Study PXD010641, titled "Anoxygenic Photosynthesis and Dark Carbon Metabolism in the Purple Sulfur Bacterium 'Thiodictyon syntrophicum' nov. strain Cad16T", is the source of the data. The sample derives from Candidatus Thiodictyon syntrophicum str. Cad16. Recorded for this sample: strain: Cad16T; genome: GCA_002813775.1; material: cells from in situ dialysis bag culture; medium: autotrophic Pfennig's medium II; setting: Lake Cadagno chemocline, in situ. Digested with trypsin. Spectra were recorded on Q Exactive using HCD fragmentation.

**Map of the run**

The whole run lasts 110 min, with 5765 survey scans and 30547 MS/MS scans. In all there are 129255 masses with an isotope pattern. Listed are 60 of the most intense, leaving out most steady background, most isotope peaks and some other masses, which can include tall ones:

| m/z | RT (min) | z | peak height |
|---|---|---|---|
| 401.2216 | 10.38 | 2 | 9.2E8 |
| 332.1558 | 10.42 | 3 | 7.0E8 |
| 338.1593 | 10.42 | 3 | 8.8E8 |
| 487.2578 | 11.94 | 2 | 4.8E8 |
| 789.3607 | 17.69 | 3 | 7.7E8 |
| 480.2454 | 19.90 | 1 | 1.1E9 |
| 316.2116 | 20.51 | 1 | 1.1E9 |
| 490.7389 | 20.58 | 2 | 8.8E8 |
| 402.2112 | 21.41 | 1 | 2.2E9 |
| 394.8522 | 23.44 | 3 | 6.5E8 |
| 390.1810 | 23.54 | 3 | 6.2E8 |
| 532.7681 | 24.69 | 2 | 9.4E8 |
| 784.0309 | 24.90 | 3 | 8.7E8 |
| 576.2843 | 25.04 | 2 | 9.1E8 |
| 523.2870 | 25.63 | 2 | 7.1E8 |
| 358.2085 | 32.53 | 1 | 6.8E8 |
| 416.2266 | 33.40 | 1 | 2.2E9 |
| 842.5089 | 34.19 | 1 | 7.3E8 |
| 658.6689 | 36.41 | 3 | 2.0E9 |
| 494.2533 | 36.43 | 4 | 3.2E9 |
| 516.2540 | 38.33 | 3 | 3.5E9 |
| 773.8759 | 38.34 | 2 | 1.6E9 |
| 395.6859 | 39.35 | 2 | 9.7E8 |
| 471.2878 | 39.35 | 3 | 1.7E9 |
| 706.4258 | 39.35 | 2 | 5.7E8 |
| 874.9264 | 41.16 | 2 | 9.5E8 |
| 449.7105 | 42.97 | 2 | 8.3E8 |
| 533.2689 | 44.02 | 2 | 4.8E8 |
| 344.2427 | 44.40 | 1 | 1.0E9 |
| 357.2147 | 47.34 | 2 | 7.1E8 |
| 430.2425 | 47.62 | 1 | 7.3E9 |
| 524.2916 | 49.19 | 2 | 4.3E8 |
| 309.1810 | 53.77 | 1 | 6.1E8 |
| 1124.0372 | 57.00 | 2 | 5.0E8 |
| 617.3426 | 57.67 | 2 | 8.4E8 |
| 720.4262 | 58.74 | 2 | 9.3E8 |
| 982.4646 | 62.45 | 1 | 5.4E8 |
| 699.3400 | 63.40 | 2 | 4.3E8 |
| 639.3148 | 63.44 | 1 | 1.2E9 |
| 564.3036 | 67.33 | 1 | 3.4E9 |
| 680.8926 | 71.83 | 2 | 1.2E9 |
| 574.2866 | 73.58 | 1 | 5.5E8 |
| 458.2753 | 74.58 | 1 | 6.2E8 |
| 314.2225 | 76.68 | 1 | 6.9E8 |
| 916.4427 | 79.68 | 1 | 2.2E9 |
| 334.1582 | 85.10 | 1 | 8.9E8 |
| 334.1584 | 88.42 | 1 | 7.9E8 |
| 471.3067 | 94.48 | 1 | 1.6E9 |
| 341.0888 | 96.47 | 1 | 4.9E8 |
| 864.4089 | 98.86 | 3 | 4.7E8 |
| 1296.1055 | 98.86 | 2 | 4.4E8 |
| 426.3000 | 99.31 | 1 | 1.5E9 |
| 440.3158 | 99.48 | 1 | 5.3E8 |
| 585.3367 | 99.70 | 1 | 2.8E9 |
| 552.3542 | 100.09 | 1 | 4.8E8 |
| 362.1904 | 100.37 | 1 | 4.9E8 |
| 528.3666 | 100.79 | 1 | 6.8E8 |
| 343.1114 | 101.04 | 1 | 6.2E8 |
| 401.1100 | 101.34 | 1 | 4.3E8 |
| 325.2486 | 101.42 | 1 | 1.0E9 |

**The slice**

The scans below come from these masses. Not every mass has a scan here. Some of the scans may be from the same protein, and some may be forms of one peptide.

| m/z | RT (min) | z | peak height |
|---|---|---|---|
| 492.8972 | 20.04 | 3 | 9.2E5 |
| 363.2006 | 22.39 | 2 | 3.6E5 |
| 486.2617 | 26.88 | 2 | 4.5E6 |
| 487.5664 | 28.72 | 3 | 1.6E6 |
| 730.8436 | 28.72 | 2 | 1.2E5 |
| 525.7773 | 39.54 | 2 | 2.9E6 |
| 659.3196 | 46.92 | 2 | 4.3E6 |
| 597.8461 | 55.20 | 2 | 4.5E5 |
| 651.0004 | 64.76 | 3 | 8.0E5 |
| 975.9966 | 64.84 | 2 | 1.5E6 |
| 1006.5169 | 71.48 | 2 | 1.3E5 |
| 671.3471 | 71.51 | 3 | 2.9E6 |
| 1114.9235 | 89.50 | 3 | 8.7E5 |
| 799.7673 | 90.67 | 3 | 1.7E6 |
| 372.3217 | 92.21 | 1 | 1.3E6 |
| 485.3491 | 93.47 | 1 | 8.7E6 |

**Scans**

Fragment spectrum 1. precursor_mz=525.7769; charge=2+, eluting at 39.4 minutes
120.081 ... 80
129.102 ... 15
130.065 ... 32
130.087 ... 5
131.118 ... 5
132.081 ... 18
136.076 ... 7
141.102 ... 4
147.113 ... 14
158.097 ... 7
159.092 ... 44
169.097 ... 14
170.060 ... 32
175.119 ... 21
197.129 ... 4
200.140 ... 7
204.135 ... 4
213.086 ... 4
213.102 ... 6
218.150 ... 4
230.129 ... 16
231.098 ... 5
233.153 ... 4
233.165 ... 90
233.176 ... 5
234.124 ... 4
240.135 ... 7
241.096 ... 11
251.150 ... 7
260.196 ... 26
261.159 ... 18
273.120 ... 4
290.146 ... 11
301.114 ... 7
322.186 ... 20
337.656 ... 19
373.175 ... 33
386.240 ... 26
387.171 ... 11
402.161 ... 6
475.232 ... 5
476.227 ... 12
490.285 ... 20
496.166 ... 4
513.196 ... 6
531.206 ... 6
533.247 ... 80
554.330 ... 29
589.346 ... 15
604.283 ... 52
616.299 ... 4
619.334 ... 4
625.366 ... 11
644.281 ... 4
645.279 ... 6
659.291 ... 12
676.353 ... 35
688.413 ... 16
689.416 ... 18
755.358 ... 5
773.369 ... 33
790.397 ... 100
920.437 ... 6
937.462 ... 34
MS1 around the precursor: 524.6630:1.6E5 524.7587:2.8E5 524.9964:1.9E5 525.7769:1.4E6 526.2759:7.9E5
Identified fragments: 147.113 y_1; 260.196 y_2; 490.285 y_4; 619.334 y_5; 676.353 y_6; 790.397 y_7; 937.462 y_8; 261.159 b_2; 129.102 y_1-18; 130.087 y_1-17; 773.369 y_7-17; 920.437 y_8-17; 645.279 b_6-17; 233.165 a_2; 213.086 int(ET-18); 231.098 int(ET); 301.114 int(NGE); 402.161 int(NGET); 120.081 F immonium
ID: LFNGETELK
Assignment confidence: 99%
Also possible: none

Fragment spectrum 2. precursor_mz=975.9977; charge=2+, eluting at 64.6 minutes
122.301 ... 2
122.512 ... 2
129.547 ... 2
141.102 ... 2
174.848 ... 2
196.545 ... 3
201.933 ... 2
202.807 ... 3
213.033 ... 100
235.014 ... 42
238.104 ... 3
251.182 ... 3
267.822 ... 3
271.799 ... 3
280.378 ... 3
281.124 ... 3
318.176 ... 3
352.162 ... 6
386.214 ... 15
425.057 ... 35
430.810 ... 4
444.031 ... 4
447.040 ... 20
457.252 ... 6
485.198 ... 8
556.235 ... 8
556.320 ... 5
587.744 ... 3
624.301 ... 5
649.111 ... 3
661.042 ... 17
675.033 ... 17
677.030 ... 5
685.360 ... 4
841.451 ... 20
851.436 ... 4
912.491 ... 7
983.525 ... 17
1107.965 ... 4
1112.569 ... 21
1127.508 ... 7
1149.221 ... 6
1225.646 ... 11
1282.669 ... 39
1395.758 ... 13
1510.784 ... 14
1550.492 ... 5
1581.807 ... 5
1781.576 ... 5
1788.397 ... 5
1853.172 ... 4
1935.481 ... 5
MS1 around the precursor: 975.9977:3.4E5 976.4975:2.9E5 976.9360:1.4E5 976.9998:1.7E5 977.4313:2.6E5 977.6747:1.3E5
Identified fragments: 386.214 y_3; 457.252 y_4; 556.320 y_5; 685.360 y_6; 841.451 y_8; 912.491 y_9; 983.525 y_10; 1112.569 y_11; 1225.646 y_12; 1282.669 y_13; 1395.758 y_14; 1510.784 y_15; 1581.807 y_16; 556.235 b_6; 352.162 b_4-18; 141.102 a_2; 485.198 int(PNSAD)
ID: APNSADLGLEAAGVEVAPNR
Assignment confidence: 99%
Also possible: none

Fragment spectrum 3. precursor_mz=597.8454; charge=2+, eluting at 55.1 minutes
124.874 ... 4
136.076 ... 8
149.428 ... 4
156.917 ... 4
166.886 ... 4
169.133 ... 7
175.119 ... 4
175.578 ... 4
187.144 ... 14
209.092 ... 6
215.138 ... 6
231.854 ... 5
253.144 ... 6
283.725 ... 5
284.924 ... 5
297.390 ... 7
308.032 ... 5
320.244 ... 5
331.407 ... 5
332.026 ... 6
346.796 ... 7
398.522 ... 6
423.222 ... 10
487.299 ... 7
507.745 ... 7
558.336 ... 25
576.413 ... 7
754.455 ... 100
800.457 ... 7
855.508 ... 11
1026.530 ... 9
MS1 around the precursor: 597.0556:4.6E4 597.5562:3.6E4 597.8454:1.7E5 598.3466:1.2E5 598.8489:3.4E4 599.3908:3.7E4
Identified fragments: 175.119 y_1; 487.299 y_5; 558.336 y_6; 754.455 y_8; 855.508 y_9; 209.092 b_2-18; 423.222 b_4-18; 187.144 int(LT-28); 215.138 int(LT)
ID: EPLTPVAIAAGR
Assignment confidence: 90%
Also possible: none

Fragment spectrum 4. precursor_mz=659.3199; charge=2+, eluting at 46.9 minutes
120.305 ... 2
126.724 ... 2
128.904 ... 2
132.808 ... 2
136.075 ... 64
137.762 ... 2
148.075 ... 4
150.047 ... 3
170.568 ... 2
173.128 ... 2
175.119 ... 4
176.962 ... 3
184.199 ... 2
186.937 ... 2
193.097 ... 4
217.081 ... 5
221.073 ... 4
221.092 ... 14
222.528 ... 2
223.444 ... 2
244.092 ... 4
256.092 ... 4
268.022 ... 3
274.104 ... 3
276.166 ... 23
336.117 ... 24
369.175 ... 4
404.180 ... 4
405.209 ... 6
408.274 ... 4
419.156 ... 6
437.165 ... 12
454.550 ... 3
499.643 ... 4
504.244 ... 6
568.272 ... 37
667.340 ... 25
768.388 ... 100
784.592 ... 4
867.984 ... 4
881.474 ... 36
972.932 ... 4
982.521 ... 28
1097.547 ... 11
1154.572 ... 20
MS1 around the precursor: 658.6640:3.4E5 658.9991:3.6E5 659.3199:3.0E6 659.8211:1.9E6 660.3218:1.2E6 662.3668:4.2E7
Identified fragments: 175.119 y_1; 276.166 y_2; 405.209 y_3; 568.272 y_4; 667.340 y_5; 768.388 y_6; 881.474 y_7; 982.521 y_8; 1097.547 y_9; 1154.572 y_10; 221.092 b_2; 336.117 b_3; 437.165 b_4; 419.156 b_4-18; 193.097 a_2; 217.081 int(DT); 256.092 int(GDT-18); 274.104 int(GDT); 136.075 Y immonium
ID: YGDTLTVYETR
Assignment confidence: 99%
Also possible: none

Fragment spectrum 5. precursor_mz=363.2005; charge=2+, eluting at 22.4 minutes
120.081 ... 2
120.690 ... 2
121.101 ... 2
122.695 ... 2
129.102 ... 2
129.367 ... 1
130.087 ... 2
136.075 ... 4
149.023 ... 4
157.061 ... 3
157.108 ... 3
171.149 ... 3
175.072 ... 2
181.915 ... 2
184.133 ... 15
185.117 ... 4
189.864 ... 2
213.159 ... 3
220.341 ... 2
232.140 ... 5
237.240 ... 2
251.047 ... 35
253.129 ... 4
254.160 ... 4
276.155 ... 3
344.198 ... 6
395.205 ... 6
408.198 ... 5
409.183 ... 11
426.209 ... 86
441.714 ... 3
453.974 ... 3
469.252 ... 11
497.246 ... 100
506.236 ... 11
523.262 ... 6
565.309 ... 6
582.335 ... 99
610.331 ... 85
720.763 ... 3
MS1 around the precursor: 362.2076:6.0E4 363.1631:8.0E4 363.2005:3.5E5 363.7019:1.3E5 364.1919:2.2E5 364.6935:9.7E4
Identified fragments: 254.160 b_2; 426.209 b_4; 497.246 b_5; 610.331 b_6; 408.198 b_4-18; 409.183 b_4-17; 469.252 a_5; 582.335 a_6
ID: RPGDALP
Assignment confidence: 95%
Also possible: none

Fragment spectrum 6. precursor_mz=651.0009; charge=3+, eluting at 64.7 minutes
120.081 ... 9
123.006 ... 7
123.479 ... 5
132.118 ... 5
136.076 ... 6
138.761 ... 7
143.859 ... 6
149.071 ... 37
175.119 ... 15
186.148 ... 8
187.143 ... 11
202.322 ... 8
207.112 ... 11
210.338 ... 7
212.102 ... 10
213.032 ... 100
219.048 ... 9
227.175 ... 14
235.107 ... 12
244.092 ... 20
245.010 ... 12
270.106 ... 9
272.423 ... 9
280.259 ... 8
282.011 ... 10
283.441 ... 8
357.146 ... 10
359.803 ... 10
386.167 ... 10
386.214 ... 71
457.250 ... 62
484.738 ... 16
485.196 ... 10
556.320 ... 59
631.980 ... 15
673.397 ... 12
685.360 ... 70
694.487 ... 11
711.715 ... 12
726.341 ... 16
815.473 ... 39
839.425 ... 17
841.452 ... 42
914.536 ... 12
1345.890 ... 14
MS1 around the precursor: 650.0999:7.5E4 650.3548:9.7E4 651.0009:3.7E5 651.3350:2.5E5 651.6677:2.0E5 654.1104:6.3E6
Same neutral mass as scan 2, in a different charge state and at about the same time. The peaks in common include that scan's y_3, y_4, y_5, y_6 and y_8.
Identified fragments: 175.119 y_1; 386.214 y_3; 457.250 y_4; 556.320 y_5; 685.360 y_6; 841.452 y_8; 726.341 b_8; 839.425 b_9; 212.102 int(PN); 485.196 int(PNSAD)
ID: APNSADLGLEAAGVEVAPNR
Assignment confidence: 90%
Also possible: none

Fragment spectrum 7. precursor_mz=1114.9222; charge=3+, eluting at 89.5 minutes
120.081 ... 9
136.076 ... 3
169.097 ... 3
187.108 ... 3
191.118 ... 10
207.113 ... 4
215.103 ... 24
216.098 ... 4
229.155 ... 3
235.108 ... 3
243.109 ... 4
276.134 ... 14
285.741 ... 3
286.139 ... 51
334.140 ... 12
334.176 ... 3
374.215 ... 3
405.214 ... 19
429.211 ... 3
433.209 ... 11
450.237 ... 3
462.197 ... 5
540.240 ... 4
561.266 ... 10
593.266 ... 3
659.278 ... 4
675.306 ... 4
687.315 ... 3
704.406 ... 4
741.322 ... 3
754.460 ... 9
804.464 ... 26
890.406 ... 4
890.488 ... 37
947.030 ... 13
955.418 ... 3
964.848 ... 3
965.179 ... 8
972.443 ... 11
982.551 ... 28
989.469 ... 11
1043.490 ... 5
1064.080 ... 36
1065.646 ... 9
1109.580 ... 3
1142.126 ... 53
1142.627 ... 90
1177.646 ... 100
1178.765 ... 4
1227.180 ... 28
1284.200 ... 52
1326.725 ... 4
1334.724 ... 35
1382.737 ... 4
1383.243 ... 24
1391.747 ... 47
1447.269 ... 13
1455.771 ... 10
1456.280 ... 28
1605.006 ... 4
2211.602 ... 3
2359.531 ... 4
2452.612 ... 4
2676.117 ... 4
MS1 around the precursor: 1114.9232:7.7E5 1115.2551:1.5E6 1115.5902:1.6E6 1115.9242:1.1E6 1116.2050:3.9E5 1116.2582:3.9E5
Identified fragments: 374.215 y_4; 754.460 y_8; 1065.646 y_11; 704.406 y_14(2+); 804.464 y_16(2+); 890.488 y_18(2+); 947.030 y_19(2+); 982.551 y_20(2+); 1064.080 y_21(2+); 1142.126 y_23(2+); 1177.646 y_24(2+); 1227.180 y_25(2+); 1284.200 y_26(2+); 1334.724 y_27(2+); 1391.747 y_28(2+); 1455.771 y_29(2+); 215.103 b_2; 286.139 b_3; 433.209 b_4; 561.266 b_5; 675.306 b_6; 890.406 b_8; 989.469 b_9; 1382.737 y_28-18(2+); 1383.243 y_28-17(2+); 1447.269 y_29-17(2+); 972.443 b_9-17; 187.108 a_2; 405.214 a_4; 207.113 int(YA-28); 216.098 int(NT); 235.108 int(YA); 243.109 int(QN); 276.134 int(FQ); 334.140 int(DAF); 334.176 int(VYA); 429.211 int(NTNV); 462.197 int(DAFQ); 120.081 F immonium; 136.076 Y immonium; 1142.627 y_23(2+)+i; 1456.280 y_29(2+)+i
ID: VDAFQNTNVAGVYAIGDVTGREPLTPVAIAAGR
Assignment confidence: 99%
Also possible: none

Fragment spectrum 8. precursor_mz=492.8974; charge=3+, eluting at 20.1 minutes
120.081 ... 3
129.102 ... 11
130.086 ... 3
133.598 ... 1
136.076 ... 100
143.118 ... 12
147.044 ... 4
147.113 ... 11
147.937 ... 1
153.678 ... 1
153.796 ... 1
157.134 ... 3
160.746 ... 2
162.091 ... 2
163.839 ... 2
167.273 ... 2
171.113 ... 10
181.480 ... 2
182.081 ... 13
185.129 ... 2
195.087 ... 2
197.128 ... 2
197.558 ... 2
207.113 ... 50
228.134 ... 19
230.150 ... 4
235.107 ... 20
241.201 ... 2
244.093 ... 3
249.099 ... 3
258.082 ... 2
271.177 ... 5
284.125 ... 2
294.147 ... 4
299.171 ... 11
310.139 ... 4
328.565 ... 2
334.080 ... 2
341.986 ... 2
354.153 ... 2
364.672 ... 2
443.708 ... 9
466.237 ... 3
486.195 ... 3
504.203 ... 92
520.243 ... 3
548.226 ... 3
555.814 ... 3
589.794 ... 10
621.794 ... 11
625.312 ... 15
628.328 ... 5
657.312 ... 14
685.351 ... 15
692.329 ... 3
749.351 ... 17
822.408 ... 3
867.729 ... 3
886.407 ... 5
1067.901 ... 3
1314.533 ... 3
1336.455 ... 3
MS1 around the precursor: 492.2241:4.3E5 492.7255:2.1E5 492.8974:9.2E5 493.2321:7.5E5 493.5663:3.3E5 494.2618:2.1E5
Identified fragments: 147.113 y_1; 294.147 y_2; 466.237 y_4; 692.329 y_6; 749.351 y_7; 886.407 y_8; 443.708 y_8(2+); 621.794 y_11(2+); 657.312 y_12(2+); 235.107 b_2; 364.672 b_6(2+); 129.102 y_1-18; 130.086 y_1-17; 230.150 y_2-64; 628.328 y_6-64; 685.351 y_7-64; 822.408 y_8-64; 589.794 y_11-64(2+); 625.312 y_12-64(2+); 207.113 a_2; 157.134 int(AL-28); 185.129 int(AL); 195.087 int(HG); 228.134 int(LN); 244.093 int(NE); 284.125 int(GPE); 299.171 int(ALN); 136.076 Y immonium
ID: YALNEHGPETAM(+15.99)K
Assignment confidence: 99%
Also possible: none

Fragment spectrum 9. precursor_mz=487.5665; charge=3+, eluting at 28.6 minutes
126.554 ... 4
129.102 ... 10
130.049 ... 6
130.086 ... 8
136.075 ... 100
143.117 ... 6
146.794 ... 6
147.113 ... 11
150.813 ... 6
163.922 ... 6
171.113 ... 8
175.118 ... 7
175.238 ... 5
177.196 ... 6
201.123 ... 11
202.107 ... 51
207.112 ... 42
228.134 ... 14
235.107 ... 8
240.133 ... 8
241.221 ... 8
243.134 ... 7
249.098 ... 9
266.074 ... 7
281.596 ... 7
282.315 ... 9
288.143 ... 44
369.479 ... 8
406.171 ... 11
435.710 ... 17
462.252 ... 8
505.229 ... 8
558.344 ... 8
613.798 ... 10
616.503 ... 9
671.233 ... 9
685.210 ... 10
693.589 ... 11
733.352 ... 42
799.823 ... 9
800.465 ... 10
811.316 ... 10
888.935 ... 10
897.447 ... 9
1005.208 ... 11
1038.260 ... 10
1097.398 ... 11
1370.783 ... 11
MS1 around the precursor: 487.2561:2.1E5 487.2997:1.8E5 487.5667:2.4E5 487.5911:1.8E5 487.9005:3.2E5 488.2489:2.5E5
Against scan 8, the neutral mass is about 15.99 Da lighter. Shared peaks include that scan's b_2 and y_1. Moved by the same mass, divided by the ion's charge: scan 8's y_7 to 733.352, y_8(2+) to 435.710, y_11(2+) to 613.798.
Identified fragments: 147.113 y_1; 733.352 y_7; 435.710 y_8(2+); 613.798 y_11(2+); 235.107 b_2; 129.102 y_1-18; 130.086 y_1-17; 207.112 a_2; 136.075 Y immonium
ID: YALNEHGPETAMK
Assignment confidence: 90%
Also possible: none

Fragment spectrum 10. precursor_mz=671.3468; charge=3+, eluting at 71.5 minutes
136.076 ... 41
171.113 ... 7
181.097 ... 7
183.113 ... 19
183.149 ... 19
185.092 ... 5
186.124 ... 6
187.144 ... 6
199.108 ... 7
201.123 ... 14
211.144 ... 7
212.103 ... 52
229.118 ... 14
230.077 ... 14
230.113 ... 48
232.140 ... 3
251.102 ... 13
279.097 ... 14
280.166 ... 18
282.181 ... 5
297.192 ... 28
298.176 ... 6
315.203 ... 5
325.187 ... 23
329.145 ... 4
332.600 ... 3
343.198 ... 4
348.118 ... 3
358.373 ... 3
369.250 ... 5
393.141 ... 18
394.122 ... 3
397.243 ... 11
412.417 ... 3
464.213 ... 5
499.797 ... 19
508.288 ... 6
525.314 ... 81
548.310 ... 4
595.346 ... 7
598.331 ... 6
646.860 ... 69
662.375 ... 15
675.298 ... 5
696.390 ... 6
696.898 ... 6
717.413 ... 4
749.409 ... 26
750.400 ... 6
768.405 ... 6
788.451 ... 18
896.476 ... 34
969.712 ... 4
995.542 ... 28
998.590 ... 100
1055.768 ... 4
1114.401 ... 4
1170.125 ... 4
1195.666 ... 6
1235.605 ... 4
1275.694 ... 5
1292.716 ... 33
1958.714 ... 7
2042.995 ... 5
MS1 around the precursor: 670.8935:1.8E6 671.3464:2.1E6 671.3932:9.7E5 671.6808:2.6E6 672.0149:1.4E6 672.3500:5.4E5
Identified fragments: 232.140 y_2; 525.314 y_5; 662.375 y_6; 749.409 y_7; 896.476 y_8; 995.542 y_9; 1195.666 y_11; 598.331 y_11(2+); 1292.716 y_12; 646.860 y_12(2+); 696.390 y_13(2+); 229.118 b_2; 508.288 y_5-17; 1275.694 y_12-17; 201.123 a_2; 280.166 int(VPT-18); 298.176 int(VPT); 329.145 int(DNV); 393.141 int(YDN); 394.122 int(DYD); 397.243 int(VPTV); 136.076 Y immonium; 696.898 y_13(2+)+i
ID: LDYDNVPTVVFSHPPVGR
Assignment confidence: 99%
Also possible: none
Probably mixed in: GATIPIAVDVVTGK [z=2] - 230.113 b_3; 343.198 b_4; 717.413 y_7; 788.451 y_8; 998.590 y_10

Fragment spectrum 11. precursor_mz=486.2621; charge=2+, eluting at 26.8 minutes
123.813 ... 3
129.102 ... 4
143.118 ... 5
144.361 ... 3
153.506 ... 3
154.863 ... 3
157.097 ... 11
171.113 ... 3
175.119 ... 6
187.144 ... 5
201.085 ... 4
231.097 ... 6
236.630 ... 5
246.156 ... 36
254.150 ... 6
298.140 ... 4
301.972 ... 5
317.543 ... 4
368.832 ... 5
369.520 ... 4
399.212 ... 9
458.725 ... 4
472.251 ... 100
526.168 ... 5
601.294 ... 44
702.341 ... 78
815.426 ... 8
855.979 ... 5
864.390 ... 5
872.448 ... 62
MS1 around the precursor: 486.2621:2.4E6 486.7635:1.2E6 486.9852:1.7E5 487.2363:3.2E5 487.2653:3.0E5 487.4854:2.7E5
Identified fragments: 175.119 y_1; 246.156 y_2; 472.251 y_4; 236.630 y_4(2+); 601.294 y_5; 702.341 y_6; 815.426 y_7; 872.448 y_8; 157.097 b_2; 399.212 y_7-18(2+); 129.102 a_2; 143.118 int(GL-28); 171.113 int(GL); 201.085 int(EA); 231.097 int(TE); 298.140 int(PEA)
ID: VGLTEPEAR
Assignment confidence: 99%
Also possible: none

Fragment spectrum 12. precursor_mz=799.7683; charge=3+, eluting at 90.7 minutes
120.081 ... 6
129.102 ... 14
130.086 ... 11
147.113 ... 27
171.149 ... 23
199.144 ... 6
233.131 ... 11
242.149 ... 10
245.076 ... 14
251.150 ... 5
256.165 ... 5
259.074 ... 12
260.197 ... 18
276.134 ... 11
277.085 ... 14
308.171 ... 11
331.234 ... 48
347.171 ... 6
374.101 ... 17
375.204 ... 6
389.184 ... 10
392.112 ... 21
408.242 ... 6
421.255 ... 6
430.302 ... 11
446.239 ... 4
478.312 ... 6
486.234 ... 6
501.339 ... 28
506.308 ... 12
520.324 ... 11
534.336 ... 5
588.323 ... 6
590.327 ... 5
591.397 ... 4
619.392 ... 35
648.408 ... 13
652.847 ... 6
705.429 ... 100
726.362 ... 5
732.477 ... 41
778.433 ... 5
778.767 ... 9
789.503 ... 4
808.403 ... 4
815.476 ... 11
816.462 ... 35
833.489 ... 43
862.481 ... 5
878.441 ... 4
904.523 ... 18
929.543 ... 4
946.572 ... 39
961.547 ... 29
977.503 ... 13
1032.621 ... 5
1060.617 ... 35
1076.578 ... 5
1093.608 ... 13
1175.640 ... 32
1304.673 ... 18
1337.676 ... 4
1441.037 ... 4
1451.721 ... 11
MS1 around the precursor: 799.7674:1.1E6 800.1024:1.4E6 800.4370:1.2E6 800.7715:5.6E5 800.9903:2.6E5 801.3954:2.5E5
Identified fragments: 147.113 y_1; 260.197 y_2; 331.234 y_3; 430.302 y_4; 501.339 y_5; 648.408 y_6; 705.429 y_7; 833.489 y_8; 946.572 y_9; 1093.608 y_10; 1337.676 y_12; 199.144 b_2; 256.165 b_3; 506.308 b_5; 619.392 b_6; 732.477 b_7; 789.503 b_8; 904.523 b_9; 961.547 b_10; 1060.617 b_11; 1175.640 b_12; 588.323 b_12(2+); 1304.673 b_13; 652.847 b_13(2+); 1451.721 b_14; 726.362 b_14(2+); 129.102 y_1-18; 130.086 y_1-17; 816.462 y_8-17; 929.543 y_9-17; 1076.578 y_10-17; 171.149 a_2; 478.312 a_5; 591.397 a_6; 1032.621 a_11; 778.433 p-64(3+); 242.149 int(LQ); 245.076 int(DE); 251.150 int(IH); 259.074 int(EM(+15.99)-18); 276.134 int(GFA); 277.085 int(EM(+15.99)); 308.171 int(GIH); 374.101 int(DEM(+15.99)-18); 375.204 int(GFAV); 389.184 int(M(+15.99)LQ); 392.112 int(DEM(+15.99)); 421.255 int(GIHL); 446.239 int(LQGF); 120.081 F immonium; 778.767 p-64(3+)+i
ID: VVGIHLIGDGVDEM(+15.99)LQGFAVALK
Assignment confidence: 99%
Also possible: none

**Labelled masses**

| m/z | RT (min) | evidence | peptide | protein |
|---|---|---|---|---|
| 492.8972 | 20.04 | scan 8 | YALNEHGPETAM(+15.99)K | Glutathione-disulfide reductase (A0A2K8UA64) |
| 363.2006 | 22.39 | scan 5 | RPGDALP | Glutathione-disulfide reductase (A0A2K8UA64) |
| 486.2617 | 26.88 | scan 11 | VGLTEPEAR | Glutathione-disulfide reductase (A0A2K8UA64) |
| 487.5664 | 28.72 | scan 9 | YALNEHGPETAMK | Glutathione-disulfide reductase (A0A2K8UA64) |
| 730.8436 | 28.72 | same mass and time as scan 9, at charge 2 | YALNEHGPETAMK | Glutathione-disulfide reductase (A0A2K8UA64) |
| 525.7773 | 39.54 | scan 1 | LFNGETELK | Glutathione-disulfide reductase (A0A2K8UA64) |
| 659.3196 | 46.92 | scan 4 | YGDTLTVYETR | Glutathione-disulfide reductase (A0A2K8UA64) |
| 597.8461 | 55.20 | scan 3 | EPLTPVAIAAGR | Glutathione-disulfide reductase (A0A2K8UA64) |
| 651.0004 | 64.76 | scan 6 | APNSADLGLEAAGVEVAPNR | Glutathione-disulfide reductase (A0A2K8UA64) |
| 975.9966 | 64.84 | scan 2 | APNSADLGLEAAGVEVAPNR | Glutathione-disulfide reductase (A0A2K8UA64) |
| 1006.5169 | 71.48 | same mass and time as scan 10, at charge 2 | LDYDNVPTVVFSHPPVGR | Glutathione-disulfide reductase (A0A2K8UA64) |
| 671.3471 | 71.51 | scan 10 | LDYDNVPTVVFSHPPVGR | Glutathione-disulfide reductase (A0A2K8UA64) |
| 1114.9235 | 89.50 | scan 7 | VDAFQNTNVAGVYAIGDVTGREPLTPVAIAAGR | Glutathione-disulfide reductase (A0A2K8UA64) |
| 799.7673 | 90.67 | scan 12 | VVGIHLIGDGVDEM(+15.99)LQGFAVALK | Glutathione-disulfide reductase (A0A2K8UA64) |
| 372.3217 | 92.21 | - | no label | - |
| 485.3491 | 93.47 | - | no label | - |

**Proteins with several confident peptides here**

- Scans 1, 2, 3, 4, 5, 6, 7, 8, 9, 10, 11 and 12: 10 peptides of Glutathione-disulfide reductase (THSYN_16980, A0A2K8UA64, Candidatus Thiodictyon). These scans cover residues 263-282, 286-318, 324-359, 362-372, 378-390, 400-422 and 453-459 of its 459 residues.